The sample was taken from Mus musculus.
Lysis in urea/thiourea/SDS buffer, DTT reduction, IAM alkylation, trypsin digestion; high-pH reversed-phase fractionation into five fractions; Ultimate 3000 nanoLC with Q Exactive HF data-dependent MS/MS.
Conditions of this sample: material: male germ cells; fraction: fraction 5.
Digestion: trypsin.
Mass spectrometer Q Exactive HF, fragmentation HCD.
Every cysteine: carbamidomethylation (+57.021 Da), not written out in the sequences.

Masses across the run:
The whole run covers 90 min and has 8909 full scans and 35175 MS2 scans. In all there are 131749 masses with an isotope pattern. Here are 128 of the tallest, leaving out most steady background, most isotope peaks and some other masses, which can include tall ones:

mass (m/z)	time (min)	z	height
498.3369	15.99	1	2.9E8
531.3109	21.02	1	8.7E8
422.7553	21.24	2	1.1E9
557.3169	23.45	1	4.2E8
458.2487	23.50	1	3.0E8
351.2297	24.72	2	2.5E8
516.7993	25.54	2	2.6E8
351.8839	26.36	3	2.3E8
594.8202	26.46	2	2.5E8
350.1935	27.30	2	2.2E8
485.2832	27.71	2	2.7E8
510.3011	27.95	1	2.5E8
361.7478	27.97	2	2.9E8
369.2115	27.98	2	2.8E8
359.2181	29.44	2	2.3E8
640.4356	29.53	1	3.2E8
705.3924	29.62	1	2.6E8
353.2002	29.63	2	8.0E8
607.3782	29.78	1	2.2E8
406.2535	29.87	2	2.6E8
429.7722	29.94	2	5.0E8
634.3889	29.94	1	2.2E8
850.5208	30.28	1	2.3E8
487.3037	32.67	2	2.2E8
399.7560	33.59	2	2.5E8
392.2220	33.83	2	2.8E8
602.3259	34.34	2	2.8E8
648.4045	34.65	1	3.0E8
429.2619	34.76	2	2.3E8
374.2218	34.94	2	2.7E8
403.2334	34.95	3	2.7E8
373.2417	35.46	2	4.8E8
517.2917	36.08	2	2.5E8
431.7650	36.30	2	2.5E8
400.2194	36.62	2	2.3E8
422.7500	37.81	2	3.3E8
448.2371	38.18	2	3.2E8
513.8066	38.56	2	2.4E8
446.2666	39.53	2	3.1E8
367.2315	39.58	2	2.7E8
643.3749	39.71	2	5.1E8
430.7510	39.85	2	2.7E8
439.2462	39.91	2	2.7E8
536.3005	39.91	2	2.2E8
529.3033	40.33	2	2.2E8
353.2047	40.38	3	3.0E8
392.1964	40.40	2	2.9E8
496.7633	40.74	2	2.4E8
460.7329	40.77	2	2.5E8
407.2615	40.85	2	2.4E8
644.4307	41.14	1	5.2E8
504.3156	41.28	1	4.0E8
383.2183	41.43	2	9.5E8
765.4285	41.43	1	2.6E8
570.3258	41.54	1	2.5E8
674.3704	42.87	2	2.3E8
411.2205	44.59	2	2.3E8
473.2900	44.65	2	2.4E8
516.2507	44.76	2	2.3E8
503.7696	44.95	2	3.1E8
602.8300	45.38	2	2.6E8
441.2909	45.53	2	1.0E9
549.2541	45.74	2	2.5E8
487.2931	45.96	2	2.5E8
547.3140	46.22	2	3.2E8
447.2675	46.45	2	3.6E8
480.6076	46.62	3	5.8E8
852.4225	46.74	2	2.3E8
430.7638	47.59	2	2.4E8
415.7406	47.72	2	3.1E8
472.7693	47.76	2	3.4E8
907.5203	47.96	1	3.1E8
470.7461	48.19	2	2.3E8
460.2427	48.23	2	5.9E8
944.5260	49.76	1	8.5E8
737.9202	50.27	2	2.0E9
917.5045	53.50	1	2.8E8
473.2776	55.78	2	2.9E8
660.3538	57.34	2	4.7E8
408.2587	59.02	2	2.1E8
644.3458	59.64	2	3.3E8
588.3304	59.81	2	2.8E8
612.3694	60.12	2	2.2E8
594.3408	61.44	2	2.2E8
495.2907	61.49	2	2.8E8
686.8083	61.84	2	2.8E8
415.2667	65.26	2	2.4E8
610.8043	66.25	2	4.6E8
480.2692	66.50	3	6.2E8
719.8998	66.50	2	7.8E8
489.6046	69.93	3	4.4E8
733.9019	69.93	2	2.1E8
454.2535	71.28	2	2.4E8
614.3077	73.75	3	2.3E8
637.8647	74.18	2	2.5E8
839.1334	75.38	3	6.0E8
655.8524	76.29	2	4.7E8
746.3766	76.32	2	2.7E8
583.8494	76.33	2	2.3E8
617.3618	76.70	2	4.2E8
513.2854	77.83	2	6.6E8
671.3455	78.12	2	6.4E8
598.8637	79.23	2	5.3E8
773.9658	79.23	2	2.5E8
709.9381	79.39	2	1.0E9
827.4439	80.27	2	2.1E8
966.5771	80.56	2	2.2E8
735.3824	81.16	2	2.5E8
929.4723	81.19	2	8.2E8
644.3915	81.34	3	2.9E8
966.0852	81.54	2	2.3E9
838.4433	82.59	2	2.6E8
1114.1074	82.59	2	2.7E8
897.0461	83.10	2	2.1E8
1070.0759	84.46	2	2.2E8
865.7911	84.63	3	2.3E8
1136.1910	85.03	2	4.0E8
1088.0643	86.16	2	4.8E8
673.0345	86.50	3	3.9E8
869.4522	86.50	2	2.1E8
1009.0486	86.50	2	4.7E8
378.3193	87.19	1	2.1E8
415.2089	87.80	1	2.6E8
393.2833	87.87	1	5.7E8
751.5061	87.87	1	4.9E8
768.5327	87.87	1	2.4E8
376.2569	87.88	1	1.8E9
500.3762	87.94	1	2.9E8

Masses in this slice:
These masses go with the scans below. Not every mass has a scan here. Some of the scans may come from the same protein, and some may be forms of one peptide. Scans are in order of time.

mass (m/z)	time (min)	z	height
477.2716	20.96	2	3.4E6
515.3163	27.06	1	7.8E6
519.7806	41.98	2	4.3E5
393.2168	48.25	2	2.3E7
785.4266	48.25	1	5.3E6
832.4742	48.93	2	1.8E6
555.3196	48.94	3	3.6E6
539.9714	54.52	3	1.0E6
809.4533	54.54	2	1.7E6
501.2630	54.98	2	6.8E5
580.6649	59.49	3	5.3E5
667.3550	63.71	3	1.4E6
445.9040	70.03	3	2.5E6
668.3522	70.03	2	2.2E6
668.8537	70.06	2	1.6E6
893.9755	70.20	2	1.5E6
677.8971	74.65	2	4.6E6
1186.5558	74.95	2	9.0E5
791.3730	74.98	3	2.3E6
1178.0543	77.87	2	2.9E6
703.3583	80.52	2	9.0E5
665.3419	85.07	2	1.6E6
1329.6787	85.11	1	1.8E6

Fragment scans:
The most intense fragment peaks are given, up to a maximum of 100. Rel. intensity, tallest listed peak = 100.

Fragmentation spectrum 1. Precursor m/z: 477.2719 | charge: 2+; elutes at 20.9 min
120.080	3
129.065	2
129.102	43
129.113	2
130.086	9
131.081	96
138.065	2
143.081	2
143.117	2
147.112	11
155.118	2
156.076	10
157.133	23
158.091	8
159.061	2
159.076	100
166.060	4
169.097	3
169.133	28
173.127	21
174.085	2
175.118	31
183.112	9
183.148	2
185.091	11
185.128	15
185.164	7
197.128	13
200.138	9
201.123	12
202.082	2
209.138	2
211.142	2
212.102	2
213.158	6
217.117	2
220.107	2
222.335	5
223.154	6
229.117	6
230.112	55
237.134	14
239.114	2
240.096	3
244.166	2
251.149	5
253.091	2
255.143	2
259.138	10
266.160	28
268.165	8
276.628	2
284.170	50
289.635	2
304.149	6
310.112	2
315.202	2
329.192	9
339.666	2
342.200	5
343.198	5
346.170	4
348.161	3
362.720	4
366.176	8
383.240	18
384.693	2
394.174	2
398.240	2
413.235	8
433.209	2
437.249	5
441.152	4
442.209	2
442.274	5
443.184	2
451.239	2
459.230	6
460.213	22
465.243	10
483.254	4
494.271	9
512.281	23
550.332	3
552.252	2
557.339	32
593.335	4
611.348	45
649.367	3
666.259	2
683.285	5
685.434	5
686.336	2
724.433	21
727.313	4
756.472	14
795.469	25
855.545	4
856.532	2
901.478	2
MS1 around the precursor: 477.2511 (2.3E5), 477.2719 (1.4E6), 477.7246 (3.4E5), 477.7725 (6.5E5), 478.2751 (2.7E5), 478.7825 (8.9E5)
Best match: SAALVEVHK - 99%
Protein: Heat shock 70 kDa protein 4 (Hspa4, Q61316)
Interpreted peaks: 129.10 [y1-H2O]; 130.09 [y1-NH3]; 131.08 [a2]; 143.08 [internal AA]; 147.11 [y1]; 157.13 [internal AL-CO]; 159.08 [b2]; 185.13 [internal AL]; 185.16 [internal LV-CO]; 201.12 [internal VE-CO]; 209.14 [internal VH-CO]; 212.10 [b3-H2O]; 213.16 [internal LV]; 229.12 [internal VE]; 230.11 [b3]; 237.13 [internal VH]; 266.16 [y2-H2O]; 284.17 [y2]; 315.20 [a4]; 342.20 [internal LVE]; 343.20 [b4]; 362.72 [y6^2]; 366.18 [internal EVH]; 383.24 [y3]; 398.24 [y7^2]; 413.24 [internal ALVE]; 465.24 [internal VEVH]; 494.27 [y4-H2O]; 512.28 [y4]; 593.34 [y5-H2O]; 611.35 [y5]; 724.43 [y6]; 795.47 [y7]

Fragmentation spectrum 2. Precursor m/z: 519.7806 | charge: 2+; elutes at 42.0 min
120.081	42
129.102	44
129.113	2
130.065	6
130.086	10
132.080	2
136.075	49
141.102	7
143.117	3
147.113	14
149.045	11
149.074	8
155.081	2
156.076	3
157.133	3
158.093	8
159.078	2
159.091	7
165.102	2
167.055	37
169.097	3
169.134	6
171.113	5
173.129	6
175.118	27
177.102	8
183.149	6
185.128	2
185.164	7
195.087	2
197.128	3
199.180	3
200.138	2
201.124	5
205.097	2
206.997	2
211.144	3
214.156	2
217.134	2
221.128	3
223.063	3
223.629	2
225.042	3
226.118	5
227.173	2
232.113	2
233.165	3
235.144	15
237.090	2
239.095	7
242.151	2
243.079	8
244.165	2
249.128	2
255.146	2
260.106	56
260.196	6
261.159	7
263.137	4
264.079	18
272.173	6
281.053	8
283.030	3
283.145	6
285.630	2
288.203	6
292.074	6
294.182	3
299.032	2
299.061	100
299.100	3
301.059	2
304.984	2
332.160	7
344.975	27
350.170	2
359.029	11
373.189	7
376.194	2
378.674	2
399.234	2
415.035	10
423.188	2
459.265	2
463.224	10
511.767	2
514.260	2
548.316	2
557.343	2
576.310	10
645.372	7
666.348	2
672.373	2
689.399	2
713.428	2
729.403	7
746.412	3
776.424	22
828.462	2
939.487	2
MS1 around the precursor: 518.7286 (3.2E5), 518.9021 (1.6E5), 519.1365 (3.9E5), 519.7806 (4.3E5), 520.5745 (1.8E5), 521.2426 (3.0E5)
Best match: VYSLLSSNR - 99%
Protein: Kelch-like protein 22 (Klhl22, Q99JN2)
Interpreted peaks: 129.11 [Imm-R]; 136.08 [Imm-Y]; 158.09 [y1-NH3]; 175.12 [y1]; 232.11 [y4^2]; 235.14 [a2]; 263.14 [b2]; 332.16 [b3-H2O]; 350.17 [b3]; 376.19 [y3]; 463.22 [y4]; 576.31 [y5]; 672.37 [y6-NH3]; 689.40 [y6]; 776.42 [y7]; 939.49 [y8]

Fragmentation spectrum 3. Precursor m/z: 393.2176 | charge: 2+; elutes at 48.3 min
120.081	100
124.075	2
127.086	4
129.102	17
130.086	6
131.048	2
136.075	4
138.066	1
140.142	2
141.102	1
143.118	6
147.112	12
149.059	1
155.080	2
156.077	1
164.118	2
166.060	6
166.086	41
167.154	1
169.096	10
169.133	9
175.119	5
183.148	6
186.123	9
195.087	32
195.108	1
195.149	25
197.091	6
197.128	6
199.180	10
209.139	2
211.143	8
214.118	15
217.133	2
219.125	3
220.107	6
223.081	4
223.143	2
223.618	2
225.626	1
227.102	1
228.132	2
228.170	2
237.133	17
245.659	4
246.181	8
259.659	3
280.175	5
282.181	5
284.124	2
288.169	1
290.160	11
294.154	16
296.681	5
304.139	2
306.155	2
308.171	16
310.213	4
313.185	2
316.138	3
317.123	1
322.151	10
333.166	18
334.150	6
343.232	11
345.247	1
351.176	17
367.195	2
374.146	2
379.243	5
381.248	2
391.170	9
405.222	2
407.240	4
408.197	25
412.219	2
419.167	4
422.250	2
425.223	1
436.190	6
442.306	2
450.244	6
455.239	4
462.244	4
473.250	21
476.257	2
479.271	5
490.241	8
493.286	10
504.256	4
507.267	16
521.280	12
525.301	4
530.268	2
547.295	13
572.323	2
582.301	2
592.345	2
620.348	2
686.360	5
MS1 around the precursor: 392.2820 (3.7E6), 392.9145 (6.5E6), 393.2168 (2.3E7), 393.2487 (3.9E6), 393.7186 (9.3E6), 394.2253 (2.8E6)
Best match: VNVHGIF - 99%
Protein: Heat shock 70 kDa protein 4 (Hspa4, Q61316)
Interpreted peaks: 120.08 [Imm-F]; 166.09 [y1]; 186.12 [a2]; 197.09 [b2-NH3]; 214.12 [b2]; 225.63 [b4^2]; 294.15 [internal VHG]; 308.17 [internal HGI]; 313.19 [b3]; 351.18 [internal NVH]; 407.24 [internal VHGI]; 408.20 [internal NVHG]; 422.25 [a4]; 450.24 [b4]; 455.24 [y4-H2O]; 473.25 [y4]; 479.27 [a5]; 490.24 [b5-NH3]; 507.27 [b5]; 572.32 [y5]; 620.35 [b6]; 686.36 [y6]

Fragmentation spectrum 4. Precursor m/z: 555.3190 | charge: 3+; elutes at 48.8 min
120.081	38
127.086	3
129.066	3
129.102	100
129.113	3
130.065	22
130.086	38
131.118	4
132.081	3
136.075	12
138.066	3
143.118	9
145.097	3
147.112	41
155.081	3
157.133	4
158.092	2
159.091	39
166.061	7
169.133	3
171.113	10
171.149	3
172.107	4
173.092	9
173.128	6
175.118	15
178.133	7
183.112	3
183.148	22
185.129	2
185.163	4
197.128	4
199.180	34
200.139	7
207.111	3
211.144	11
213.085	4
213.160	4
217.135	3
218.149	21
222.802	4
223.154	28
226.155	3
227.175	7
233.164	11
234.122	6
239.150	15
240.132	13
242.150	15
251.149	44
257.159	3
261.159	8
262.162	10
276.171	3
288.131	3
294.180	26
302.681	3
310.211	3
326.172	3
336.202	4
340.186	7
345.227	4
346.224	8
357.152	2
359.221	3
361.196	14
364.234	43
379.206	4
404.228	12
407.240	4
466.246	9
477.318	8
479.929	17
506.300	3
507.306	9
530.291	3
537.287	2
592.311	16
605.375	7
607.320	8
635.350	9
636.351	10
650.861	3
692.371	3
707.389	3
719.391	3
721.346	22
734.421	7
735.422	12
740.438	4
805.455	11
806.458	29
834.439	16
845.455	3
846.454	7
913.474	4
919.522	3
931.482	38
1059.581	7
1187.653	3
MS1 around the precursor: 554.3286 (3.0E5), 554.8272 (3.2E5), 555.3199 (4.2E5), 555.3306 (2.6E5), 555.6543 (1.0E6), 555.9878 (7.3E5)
Best match: LLHLQKPLESTWAK - 99%
Protein: U3 small nucleolar RNA-associated protein 25 homolog (Utp25, Q8BTT6)
Interpreted peaks: 129.10 [y1-H2O]; 130.09 [y1-NH3]; 147.11 [y1]; 159.09 [Imm-W]; 199.18 [a2]; 200.14 [y2-H2O]; 218.15 [y2]; 227.18 [b2]; 340.19 [internal PLE]; 346.22 [b3-H2O]; 364.23 [b3]; 379.21 [internal HLQ]; 404.23 [y3]; 466.25 [y8^2]; 477.32 [b4]; 479.93 [y12^3]; 507.31 [internal HLQK]; 530.29 [y9^2]; 592.31 [y5]; 605.38 [b5]; 650.86 [y11^2]; 719.39 [y12^2]; 721.35 [y6]; 834.44 [y7]; 913.47 [y8-H2O]; 931.48 [y8]; 1059.58 [y9]; 1187.65 [y10]

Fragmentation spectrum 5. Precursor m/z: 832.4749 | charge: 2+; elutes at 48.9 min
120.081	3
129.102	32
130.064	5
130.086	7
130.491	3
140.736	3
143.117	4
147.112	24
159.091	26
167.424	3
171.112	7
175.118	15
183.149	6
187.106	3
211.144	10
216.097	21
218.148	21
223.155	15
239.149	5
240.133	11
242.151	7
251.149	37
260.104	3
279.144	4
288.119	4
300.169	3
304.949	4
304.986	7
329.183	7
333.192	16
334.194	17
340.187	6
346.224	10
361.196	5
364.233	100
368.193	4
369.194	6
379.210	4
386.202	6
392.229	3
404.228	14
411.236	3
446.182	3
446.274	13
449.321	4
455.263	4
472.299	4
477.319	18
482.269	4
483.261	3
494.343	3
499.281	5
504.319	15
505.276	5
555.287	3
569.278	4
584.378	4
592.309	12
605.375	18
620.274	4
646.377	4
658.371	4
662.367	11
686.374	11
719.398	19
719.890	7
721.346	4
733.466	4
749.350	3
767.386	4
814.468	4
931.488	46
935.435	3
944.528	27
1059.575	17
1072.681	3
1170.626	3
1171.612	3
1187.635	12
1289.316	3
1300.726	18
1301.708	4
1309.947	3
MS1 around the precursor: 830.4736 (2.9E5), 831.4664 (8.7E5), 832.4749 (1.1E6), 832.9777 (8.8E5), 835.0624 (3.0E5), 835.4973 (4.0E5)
The same neutral mass as scan 4, in a different charge state and at about the same time. The peaks in common include scan 4's y2, y3, y5, y6, y8, y9, y10 and y12^2.
Best match: LLHLQKPLESTWAK - 99%
Protein: U3 small nucleolar RNA-associated protein 25 homolog (Utp25, Q8BTT6)
Interpreted peaks: 129.10 [y1-H2O]; 130.09 [y1-NH3]; 147.11 [y1]; 159.09 [Imm-W]; 183.15 [internal PL-CO]; 211.14 [internal PL]; 218.15 [y2]; 223.16 [internal LH-CO]; 242.15 [internal LQ]; 251.15 [internal LH]; 340.19 [internal PLE]; 346.22 [b3-H2O]; 364.23 [b3]; 379.21 [internal HLQ]; 404.23 [y3]; 449.32 [a4]; 472.30 [b8^2]; 477.32 [b4]; 505.28 [y4]; 592.31 [y5]; 605.38 [b5]; 719.40 [y12^2]; 721.35 [y6]; 733.47 [b6]; 931.49 [y8]; 1059.58 [y9]; 1170.63 [y10-NH3]; 1187.64 [y10]; 1300.73 [y11]

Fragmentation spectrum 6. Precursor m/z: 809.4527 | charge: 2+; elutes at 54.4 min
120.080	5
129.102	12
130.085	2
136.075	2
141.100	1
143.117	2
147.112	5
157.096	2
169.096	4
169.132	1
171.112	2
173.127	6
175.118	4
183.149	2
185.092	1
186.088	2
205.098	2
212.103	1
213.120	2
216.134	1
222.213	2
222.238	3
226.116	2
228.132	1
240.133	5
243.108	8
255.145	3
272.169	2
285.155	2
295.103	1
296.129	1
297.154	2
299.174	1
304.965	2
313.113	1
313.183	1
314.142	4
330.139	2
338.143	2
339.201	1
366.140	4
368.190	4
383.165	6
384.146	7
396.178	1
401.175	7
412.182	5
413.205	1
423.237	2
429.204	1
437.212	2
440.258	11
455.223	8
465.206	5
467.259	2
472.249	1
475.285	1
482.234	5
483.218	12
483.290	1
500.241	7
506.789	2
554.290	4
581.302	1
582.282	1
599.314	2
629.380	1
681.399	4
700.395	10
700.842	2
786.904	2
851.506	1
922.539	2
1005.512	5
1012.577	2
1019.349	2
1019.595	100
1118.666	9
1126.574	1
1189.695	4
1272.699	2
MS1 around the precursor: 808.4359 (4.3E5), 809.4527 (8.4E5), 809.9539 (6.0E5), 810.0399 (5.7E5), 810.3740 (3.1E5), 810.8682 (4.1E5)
Best match: VSAGNAVPAAVGAIPAPR - 99%
Protein: ADP-ribosylation factor-binding protein GGA2 (Gga2, Q6P5E6)
Interpreted peaks: 129.10 [internal VG-CO]; 143.12 [internal AV-CO]; 157.10 [internal VG]; 169.10 [b2-H2O]; 171.11 [internal AV]; 175.12 [y1]; 186.09 [internal NA]; 228.13 [internal AVG]; 240.13 [b3-H2O]; 243.11 [internal AGN]; 255.15 [y2-NH3]; 272.17 [y2]; 285.16 [internal NAV]; 297.15 [b4-H2O]; 314.14 [internal AGNA]; 330.14 [internal SAGN]; 339.20 [internal AVPA]; 412.18 [b5-NH3]; 423.24 [y4-NH3]; 429.20 [b5]; 440.26 [y4]; 467.26 [internal PAAVGA]; 472.25 [a6]; 482.23 [b6-H2O]; 483.22 [b6-NH3]; 500.24 [b6]; 581.30 [b7-H2O]; 582.28 [b7-NH3]; 599.31 [b7]; 681.40 [y7]; 851.51 [y9]; 922.54 [y10]; 1019.60 [y11]; 1118.67 [y12]; 1189.70 [y13]

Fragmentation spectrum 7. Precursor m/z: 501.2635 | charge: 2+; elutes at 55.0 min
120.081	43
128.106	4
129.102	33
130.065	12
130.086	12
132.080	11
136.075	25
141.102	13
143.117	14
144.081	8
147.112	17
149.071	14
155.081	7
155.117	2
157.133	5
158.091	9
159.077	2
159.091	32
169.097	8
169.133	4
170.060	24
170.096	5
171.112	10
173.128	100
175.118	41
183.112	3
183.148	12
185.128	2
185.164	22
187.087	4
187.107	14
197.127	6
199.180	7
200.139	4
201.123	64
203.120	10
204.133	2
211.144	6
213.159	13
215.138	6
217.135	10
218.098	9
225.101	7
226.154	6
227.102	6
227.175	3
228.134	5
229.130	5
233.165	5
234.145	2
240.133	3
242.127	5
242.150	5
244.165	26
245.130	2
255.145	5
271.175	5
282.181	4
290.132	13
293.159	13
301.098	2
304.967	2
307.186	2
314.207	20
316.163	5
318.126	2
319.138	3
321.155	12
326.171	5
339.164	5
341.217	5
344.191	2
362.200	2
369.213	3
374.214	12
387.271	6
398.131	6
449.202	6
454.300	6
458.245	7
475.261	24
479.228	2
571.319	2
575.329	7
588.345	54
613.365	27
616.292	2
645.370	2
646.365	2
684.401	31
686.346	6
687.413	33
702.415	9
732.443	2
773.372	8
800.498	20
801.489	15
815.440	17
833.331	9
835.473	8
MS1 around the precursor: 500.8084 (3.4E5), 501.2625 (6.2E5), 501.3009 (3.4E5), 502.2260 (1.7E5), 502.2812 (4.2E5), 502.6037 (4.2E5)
Best match: WMAPEVIR - 90%; else WMAPEVLR - 5%
Protein: Serine/threonine-protein kinase B-raf (Braf, P28028) (or a close relative)
Interpreted peaks for the leading candidate: 158.09 [y1-NH3]; 159.09 [Imm-W]; 175.12 [y1]; 271.18 [y2-NH3]; 290.13 [a2]; 307.19 [y5^2]; 318.13 [b2]; 387.27 [y3]; 613.37 [y5]; 684.40 [y6]; 815.44 [y7]

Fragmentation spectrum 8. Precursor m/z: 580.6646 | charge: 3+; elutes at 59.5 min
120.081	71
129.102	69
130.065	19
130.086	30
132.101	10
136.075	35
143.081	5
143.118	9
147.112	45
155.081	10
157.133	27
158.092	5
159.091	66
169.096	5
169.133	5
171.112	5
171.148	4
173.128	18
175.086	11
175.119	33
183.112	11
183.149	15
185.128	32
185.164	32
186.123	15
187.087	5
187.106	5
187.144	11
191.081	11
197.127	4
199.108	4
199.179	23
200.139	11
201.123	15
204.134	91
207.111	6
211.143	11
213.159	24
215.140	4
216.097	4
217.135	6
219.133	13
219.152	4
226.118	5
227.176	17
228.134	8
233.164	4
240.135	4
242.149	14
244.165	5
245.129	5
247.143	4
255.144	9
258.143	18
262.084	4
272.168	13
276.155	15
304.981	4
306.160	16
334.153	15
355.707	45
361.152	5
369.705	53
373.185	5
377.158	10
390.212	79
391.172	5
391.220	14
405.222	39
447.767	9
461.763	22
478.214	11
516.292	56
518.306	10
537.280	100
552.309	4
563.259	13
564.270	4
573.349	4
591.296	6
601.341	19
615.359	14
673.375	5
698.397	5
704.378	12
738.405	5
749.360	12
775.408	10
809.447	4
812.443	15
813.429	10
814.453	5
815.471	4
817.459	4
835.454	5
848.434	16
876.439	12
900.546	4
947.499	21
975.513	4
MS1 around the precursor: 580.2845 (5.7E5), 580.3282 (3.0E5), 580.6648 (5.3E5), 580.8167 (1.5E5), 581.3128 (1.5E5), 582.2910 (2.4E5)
Best match: AIRPYHALLLLSDEK picked at isotope +1 - 99%
Protein: GATOR1 complex protein NPRL3 (Nprl3, Q8VIJ8)
Interpreted peaks: 129.10 [y1-H2O]; 130.09 [y1-NH3]; 136.08 [Imm-Y]; 147.11 [y1]; 157.13 [a2]; 185.13 [b2]; 187.09 [y3-H2O^2]; 258.14 [y2-H2O]; 276.16 [y2]; 369.71 [b6^2]; 405.22 [b7^2]; 461.76 [b8^2]; 478.21 [y4]; 518.31 [b9^2]; 573.35 [a5]; 591.30 [y5]; 601.34 [b5]; 704.38 [y6]; 738.41 [b6]; 809.45 [b7]; 817.46 [y7]

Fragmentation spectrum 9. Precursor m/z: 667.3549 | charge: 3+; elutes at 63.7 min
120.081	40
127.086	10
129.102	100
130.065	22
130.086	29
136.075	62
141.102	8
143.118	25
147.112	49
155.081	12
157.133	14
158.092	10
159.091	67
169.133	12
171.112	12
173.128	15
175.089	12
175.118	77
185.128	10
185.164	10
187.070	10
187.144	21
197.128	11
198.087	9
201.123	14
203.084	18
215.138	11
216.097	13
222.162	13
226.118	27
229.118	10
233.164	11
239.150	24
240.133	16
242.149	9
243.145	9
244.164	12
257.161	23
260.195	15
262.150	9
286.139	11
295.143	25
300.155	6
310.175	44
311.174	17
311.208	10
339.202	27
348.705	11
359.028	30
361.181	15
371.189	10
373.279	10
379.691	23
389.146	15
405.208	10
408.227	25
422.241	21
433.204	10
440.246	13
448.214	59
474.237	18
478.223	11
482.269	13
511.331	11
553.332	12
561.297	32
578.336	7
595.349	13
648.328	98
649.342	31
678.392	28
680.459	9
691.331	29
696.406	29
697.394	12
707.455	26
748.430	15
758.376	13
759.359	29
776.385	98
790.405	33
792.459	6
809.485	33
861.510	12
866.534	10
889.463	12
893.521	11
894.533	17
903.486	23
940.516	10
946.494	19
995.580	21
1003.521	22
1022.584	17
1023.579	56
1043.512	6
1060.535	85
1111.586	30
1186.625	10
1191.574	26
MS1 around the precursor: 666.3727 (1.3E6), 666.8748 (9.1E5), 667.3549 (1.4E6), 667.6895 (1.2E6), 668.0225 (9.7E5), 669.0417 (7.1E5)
Best match: KQPGAITLMGGGIQSLSADR - 99%
Protein: ADP-ribosylation factor-binding protein GGA2 (Gga2, Q6P5E6)
Interpreted peaks: 120.08 [b2-H2O^2]; 127.09 [internal PG-CO]; 143.12 [internal GI-CO]; 155.08 [internal PG]; 157.13 [internal AI-CO]; 158.09 [y1-NH3]; 171.11 [internal GI]; 173.13 [internal SL-CO]; 175.12 [y1]; 185.13 [internal AI]; 187.07 [internal AD]; 187.14 [internal IT-CO]; 197.13 [internal IT-H2O]; 201.12 [internal SL]; 215.14 [internal IT]; 216.10 [y4-NH3^2]; 226.12 [internal QP]; 239.15 [b2-H2O]; 240.13 [b2-NH3]; 242.15 [internal IQ]; 257.16 [b2]; 339.20 [internal PGAI]; 348.71 [b7^2]; 361.18 [y3]; 379.69 [y7-H2O^2]; 440.25 [internal PGAIT]; 448.21 [y4]; 482.27 [b5]; 553.33 [internal PGAITL]; 561.30 [y5]; 595.35 [b6]; 648.33 [y6]; 678.39 [b7-H2O]; 696.41 [b7]; 758.38 [y7-H2O]; 759.36 [y7-NH3]; 776.39 [y7]; 792.46 [b8-NH3]; 809.49 [b8]; 889.46 [y8]; 940.52 [b9]; 946.49 [y9]; 1003.52 [y10]; 1043.51 [y11-NH3]; 1060.54 [y11]; 1111.59 [b12]; 1191.57 [y12]

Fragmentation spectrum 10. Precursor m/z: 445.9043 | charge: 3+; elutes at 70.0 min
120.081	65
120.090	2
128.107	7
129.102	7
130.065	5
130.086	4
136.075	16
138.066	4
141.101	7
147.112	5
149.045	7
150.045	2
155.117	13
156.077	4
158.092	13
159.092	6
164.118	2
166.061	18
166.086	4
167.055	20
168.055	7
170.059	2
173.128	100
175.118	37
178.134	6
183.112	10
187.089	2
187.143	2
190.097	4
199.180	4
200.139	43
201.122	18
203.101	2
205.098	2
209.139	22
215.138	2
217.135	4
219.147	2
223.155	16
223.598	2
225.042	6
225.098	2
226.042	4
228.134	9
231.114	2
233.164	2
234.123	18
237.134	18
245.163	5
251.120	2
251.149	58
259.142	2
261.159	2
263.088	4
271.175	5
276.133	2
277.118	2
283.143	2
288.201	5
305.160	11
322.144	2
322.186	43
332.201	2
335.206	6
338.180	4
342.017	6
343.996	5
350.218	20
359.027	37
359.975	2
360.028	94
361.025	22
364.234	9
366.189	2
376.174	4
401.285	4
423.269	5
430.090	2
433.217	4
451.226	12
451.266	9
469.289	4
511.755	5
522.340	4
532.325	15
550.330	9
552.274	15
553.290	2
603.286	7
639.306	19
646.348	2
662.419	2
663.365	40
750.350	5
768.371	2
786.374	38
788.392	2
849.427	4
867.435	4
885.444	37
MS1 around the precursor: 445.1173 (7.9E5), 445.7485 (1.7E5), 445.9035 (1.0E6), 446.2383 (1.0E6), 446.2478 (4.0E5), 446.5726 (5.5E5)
Best match: SLLHVFSTEFR - 99%
Protein: Pseudouridylate synthase RPUSD2 (Rpusd2, Q149F1)
Interpreted peaks: 120.08 [Imm-F]; 158.09 [y1-NH3]; 173.13 [a2]; 175.12 [y1]; 183.11 [b2-H2O]; 201.12 [b2]; 209.14 [internal HV-CO]; 223.16 [internal LH-CO]; 237.13 [internal HV]; 251.15 [internal LH]; 277.12 [internal EF]; 305.16 [y2-NH3]; 322.19 [y2]; 350.22 [internal LHV]; 364.23 [internal LLH]; 423.27 [a4]; 433.22 [y3-H2O]; 451.23 [y3]; 451.27 [b4]; 511.76 [y8^2]; 522.34 [a5]; 532.33 [b5-H2O]; 550.33 [b5]; 552.27 [y4]; 639.31 [y5]; 768.37 [y6-H2O]; 786.37 [y6]; 867.44 [y7-H2O]; 885.44 [y7]

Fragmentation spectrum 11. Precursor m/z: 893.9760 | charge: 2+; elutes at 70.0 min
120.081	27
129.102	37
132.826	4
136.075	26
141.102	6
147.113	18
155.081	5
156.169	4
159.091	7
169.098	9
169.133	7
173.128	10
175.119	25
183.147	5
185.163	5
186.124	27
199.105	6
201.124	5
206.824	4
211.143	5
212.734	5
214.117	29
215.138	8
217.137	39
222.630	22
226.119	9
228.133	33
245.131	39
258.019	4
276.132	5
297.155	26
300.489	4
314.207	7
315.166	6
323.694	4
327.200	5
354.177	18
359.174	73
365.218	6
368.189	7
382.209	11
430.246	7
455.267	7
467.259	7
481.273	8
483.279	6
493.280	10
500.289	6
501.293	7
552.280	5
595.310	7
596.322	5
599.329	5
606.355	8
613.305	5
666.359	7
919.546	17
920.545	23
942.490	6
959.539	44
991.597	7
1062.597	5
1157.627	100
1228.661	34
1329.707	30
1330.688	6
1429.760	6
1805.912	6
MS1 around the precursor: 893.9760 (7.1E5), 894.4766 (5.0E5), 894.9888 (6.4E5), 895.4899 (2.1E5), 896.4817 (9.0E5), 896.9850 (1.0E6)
Best match: MLNVTAPTPQQLQAFK - 99%
Protein: Serine/threonine-protein kinase B-raf (Braf, P28028)
Interpreted peaks: 120.08 [Imm-F]; 129.10 [y1-H2O]; 141.10 [internal AP-CO]; 147.11 [y1]; 169.10 [internal AP]; 173.13 [internal VT-CO]; 186.12 [internal NV-CO]; 199.11 [internal PT]; 201.12 [internal VT]; 214.12 [internal NV]; 217.14 [a2]; 226.12 [internal PQ]; 228.13 [internal LN]; 245.13 [b2]; 297.16 [internal NVT-H2O]; 315.17 [internal NVT]; 327.20 [internal LNV]; 354.18 [internal PQQ]; 359.17 [b3]; 365.22 [y3]; 467.26 [internal PQQL]; 493.28 [y4]; 552.28 [internal PTPQQ]; 606.36 [y5]; 613.31 [b6-NH3]; 666.36 [internal PQQLQA]; 942.49 [y8-NH3]; 959.54 [y8]; 1157.63 [y10]; 1228.66 [y11]; 1329.71 [y12]

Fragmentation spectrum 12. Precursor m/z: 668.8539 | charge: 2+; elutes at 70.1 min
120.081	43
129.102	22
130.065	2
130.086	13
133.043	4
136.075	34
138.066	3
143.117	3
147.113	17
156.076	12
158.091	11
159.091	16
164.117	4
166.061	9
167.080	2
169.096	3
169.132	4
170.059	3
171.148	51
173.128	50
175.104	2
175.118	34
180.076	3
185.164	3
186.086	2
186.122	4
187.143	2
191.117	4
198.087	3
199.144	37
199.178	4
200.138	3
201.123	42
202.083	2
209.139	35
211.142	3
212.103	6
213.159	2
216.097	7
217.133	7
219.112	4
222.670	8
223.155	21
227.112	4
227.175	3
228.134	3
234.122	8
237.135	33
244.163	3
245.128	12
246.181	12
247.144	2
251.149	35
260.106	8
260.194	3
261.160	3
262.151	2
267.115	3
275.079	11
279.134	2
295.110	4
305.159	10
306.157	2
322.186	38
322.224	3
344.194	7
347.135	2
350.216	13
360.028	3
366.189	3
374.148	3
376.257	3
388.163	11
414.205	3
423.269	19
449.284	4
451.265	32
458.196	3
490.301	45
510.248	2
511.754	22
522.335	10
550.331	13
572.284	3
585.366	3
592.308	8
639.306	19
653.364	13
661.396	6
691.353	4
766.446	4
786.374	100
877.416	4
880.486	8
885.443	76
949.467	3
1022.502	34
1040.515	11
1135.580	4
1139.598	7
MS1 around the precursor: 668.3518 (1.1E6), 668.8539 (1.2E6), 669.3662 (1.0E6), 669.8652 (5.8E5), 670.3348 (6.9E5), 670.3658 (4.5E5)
Best match: SLLHVFSTEFR picked at isotope +1 - 99%
Protein: Pseudouridylate synthase RPUSD2 (Rpusd2, Q149F1)
Interpreted peaks: 120.08 [Imm-F]; 158.09 [y1-NH3]; 173.13 [a2]; 175.12 [y1]; 199.18 [internal LL-CO]; 201.12 [b2]; 209.14 [internal HV-CO]; 223.16 [internal LH-CO]; 227.18 [internal LL]; 237.14 [internal HV]; 247.14 [internal VF]; 251.15 [internal LH]; 305.16 [y2-NH3]; 322.19 [y2]; 350.22 [internal LHV]; 423.27 [a4]; 451.27 [b4]; 511.75 [y8^2]; 522.34 [a5]; 550.33 [b5]; 639.31 [y5]; 786.37 [y6]; 885.44 [y7]; 1022.50 [y8]; 1135.58 [y9]

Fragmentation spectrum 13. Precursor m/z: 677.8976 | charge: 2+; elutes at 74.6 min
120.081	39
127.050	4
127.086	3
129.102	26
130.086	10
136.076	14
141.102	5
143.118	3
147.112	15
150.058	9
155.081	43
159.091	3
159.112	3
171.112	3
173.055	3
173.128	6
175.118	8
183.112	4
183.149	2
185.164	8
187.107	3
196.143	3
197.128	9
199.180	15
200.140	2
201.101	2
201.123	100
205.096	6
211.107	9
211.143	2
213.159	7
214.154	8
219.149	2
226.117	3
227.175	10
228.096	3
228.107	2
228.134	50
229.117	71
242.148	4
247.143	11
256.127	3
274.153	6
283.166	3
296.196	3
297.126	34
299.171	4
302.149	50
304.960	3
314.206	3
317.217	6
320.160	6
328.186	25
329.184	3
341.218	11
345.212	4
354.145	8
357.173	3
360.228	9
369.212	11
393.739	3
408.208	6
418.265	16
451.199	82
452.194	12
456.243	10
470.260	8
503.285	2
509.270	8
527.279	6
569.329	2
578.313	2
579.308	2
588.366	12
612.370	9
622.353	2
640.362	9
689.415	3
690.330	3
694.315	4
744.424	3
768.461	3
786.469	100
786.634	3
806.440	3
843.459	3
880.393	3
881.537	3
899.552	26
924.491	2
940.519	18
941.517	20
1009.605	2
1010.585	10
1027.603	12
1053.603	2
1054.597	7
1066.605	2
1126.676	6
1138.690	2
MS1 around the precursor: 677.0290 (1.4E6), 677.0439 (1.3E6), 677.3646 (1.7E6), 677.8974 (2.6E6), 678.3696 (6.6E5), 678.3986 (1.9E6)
Best match: DIVQLPTGLTGIK - 99%
Protein: Heat shock 70 kDa protein 4 (Hspa4, Q61316)
Interpreted peaks: 129.10 [y1-H2O]; 130.09 [y1-NH3]; 147.11 [y1]; 201.12 [a2]; 211.11 [b2-H2O]; 229.12 [b2]; 256.13 [internal PTG]; 317.22 [y3]; 328.19 [b3]; 341.22 [internal IVQ]; 345.21 [y7^2]; 369.21 [internal LPTG]; 393.74 [y8^2]; 418.27 [y4]; 456.24 [b4]; 470.26 [internal PTGLT]; 527.28 [internal PTGLTG]; 569.33 [b5]; 588.37 [y6]; 689.42 [y7]; 768.46 [y8-H2O]; 786.47 [y8]; 806.44 [b8-H2O]; 881.54 [y9-H2O]; 899.55 [y9]; 1009.61 [y10-H2O]; 1010.59 [y10-NH3]; 1027.60 [y10]; 1126.68 [y11]

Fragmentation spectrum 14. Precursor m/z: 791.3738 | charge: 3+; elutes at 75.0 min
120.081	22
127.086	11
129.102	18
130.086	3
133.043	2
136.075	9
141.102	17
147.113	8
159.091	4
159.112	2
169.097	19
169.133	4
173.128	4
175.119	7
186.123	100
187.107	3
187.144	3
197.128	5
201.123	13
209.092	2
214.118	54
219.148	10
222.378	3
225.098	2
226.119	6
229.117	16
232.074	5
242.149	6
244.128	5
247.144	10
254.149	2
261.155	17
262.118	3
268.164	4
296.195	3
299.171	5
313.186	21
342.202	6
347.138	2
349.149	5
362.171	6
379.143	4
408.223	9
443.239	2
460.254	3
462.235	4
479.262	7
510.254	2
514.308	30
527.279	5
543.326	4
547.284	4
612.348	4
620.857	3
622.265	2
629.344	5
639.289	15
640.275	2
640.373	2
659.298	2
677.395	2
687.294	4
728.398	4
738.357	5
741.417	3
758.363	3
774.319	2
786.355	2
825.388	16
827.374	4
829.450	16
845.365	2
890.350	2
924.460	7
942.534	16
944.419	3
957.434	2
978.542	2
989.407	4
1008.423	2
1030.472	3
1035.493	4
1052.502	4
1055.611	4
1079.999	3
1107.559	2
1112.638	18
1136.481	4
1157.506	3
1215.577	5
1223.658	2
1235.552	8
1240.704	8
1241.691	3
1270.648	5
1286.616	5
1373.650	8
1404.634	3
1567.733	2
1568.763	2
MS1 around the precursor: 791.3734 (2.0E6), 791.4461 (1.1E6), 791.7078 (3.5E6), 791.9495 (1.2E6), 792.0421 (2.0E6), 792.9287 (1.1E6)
Best match: NVVFVDMGHSAYQVSVCAFNK - 99%
Protein: Heat shock 70 kDa protein 4 (Hspa4, Q61316)
Interpreted peaks: 120.08 [Imm-F]; 129.10 [y1-H2O]; 130.09 [y1-NH3]; 133.04 [Imm-C(cam)]; 136.08 [Imm-Y]; 147.11 [y1]; 159.11 [internal VS-CO]; 169.10 [internal VS-H2O]; 186.12 [a2]; 187.11 [internal VS]; 214.12 [b2]; 219.15 [internal VF-CO]; 225.10 [internal HS]; 232.07 [internal CA]; 244.13 [y2-NH3]; 247.14 [internal VF]; 261.16 [y2]; 262.12 [internal FN]; 313.19 [b3]; 347.14 [internal SVC]; 362.17 [internal FVD]; 379.14 [internal CAF]; 408.22 [y3]; 460.25 [b4]; 462.24 [y4-NH3]; 479.26 [y4]; 622.27 [y5-NH3]; 639.29 [y5]; 738.36 [y6]; 825.39 [y7]; 924.46 [y8]; 1030.47 [y18^2]; 1035.49 [y9-NH3]; 1080.00 [y19^2]; 1215.58 [y10]; 1286.62 [y11]; 1373.65 [y12]; 1567.73 [y14]

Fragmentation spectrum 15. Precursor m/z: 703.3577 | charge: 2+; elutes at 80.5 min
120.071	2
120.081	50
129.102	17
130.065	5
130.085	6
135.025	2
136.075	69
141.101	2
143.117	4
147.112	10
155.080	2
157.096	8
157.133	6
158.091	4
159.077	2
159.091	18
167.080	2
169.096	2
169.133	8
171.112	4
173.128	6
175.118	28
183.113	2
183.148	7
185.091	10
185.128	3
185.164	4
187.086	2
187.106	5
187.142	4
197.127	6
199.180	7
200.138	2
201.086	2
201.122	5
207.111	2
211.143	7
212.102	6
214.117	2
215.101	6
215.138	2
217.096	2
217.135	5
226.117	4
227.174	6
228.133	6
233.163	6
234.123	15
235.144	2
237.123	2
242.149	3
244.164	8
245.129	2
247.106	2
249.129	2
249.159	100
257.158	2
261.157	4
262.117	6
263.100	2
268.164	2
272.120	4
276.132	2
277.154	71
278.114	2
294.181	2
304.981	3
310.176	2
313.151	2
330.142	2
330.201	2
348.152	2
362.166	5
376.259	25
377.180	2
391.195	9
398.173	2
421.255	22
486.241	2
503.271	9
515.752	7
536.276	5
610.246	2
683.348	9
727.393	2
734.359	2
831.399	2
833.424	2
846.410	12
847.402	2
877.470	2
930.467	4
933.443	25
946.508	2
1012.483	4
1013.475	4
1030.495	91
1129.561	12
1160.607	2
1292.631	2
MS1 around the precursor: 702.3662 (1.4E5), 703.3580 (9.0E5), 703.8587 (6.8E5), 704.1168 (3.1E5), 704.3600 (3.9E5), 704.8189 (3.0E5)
Best match: IYVPSYFDFVR - 99%
Protein: U3 small nucleolar RNA-associated protein 25 homolog (Utp25, Q8BTT6)
Interpreted peaks: 120.08 [Imm-F]; 136.08 [Imm-Y]; 157.10 [internal PS-CO]; 158.09 [y1-NH3]; 167.08 [internal PS-H2O]; 169.13 [internal VP-CO]; 175.12 [y1]; 185.09 [internal PS]; 197.13 [internal VP]; 249.16 [a2]; 257.16 [y2-NH3]; 263.10 [internal FD]; 277.15 [b2]; 330.14 [internal PSY-H2O]; 348.15 [internal PSY]; 421.26 [y3]; 515.75 [y8^2]; 536.28 [y4]; 610.25 [internal PSYFD]; 683.35 [y5]; 846.41 [y6]; 933.44 [y7]; 1012.48 [y8-H2O]; 1013.48 [y8-NH3]; 1030.50 [y8]; 1129.56 [y9]; 1292.63 [y10]

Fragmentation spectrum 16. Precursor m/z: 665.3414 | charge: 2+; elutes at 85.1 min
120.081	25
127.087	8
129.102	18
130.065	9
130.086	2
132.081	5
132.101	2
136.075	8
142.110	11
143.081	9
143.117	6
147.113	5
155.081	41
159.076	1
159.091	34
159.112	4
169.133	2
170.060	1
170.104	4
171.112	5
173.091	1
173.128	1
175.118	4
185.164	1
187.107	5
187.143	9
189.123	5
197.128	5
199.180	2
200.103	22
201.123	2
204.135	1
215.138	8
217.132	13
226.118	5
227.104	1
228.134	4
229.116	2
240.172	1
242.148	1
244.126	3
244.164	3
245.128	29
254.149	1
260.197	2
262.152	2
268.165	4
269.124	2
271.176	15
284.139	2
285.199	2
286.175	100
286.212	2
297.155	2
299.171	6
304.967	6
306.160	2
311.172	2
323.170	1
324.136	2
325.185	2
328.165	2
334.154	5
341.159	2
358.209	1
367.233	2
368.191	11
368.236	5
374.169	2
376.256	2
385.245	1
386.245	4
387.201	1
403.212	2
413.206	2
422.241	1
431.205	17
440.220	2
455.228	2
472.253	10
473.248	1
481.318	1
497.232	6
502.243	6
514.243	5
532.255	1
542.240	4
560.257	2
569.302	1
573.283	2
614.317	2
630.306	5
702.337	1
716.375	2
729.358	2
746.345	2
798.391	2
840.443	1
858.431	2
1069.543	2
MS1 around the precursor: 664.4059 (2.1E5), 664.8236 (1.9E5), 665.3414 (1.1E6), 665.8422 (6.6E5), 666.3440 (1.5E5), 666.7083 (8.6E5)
Best match: AAGVSVEPFWPGL - 99%
Protein: Large ribosomal subunit protein P1 (Rplp1, P47955)
Interpreted peaks: 120.08 [Imm-F]; 132.10 [y1]; 143.08 [b2]; 159.09 [Imm-W]; 171.11 [y2-H2O]; 189.12 [y2]; 200.10 [b3]; 228.13 [internal AGV]; 268.17 [y3-H2O]; 271.18 [a4]; 286.18 [y3]; 299.17 [b4]; 341.16 [internal WPG]; 368.19 [b5-H2O]; 374.17 [internal EPF]; 431.21 [internal PFW]; 472.25 [y4]; 614.32 [b7]; 716.38 [y6]; 858.43 [b9]

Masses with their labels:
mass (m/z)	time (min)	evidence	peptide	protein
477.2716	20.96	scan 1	SAALVEVHK	Hspa4
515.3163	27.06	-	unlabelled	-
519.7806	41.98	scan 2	VYSLLSSNR	Klhl22
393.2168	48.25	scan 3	VNVHGIF	Hspa4
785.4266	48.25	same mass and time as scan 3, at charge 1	VNVHGIF	Hspa4
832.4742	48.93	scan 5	LLHLQKPLESTWAK	Utp25
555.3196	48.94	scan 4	LLHLQKPLESTWAK	Utp25
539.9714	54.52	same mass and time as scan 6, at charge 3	VSAGNAVPAAVGAIPAPR	Gga2
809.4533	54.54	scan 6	VSAGNAVPAAVGAIPAPR	Gga2
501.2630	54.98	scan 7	WMAPEVIR	Braf (or a close relative)
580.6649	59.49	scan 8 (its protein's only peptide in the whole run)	AIRPYHALLLLSDEK picked at isotope +1	Nprl3 (rests on one peptide)
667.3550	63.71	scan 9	KQPGAITLMGGGIQSLSADR	Gga2
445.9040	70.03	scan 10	SLLHVFSTEFR	Rpusd2
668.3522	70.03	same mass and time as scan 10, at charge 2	SLLHVFSTEFR	Rpusd2
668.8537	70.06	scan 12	SLLHVFSTEFR picked at isotope +1	Rpusd2
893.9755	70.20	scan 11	MLNVTAPTPQQLQAFK	Braf
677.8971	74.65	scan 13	DIVQLPTGLTGIK	Hspa4
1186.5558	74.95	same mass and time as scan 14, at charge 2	NVVFVDMGHSAYQVSVCAFNK	Hspa4
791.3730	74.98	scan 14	NVVFVDMGHSAYQVSVCAFNK	Hspa4
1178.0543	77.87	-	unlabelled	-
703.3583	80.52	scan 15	IYVPSYFDFVR	Utp25
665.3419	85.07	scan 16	AAGVSVEPFWPGL	Rplp1
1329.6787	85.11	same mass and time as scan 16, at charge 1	AAGVSVEPFWPGL	Rplp1

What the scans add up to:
- Scans 1, 3, 13 and 14: 4 peptides of Heat shock 70 kDa protein 4 (Hspa4, Q61316). These scans cover residues 90-102, 197-217, 484-490 and 494-502 of its 841 residues.
- Scans 4, 5 and 15: 2 peptides of U3 small nucleolar RNA-associated protein 25 homolog (Utp25, Q8BTT6). These scans cover residues 262-275 and 632-642 of its 772 residues.
- Scans 6 and 9: 2 peptides of ADP-ribosylation factor-binding protein GGA2 (Gga2, Q6P5E6). These scans cover residues 320-337 and 388-407 of its 603 residues.
- Scans 7 and 11: 2 peptides of Serine/threonine-protein kinase B-raf (Braf, P28028). These scans cover residues 469-484 and 604-611 of its 751 residues. 1 of the peptides could also come from a close relative.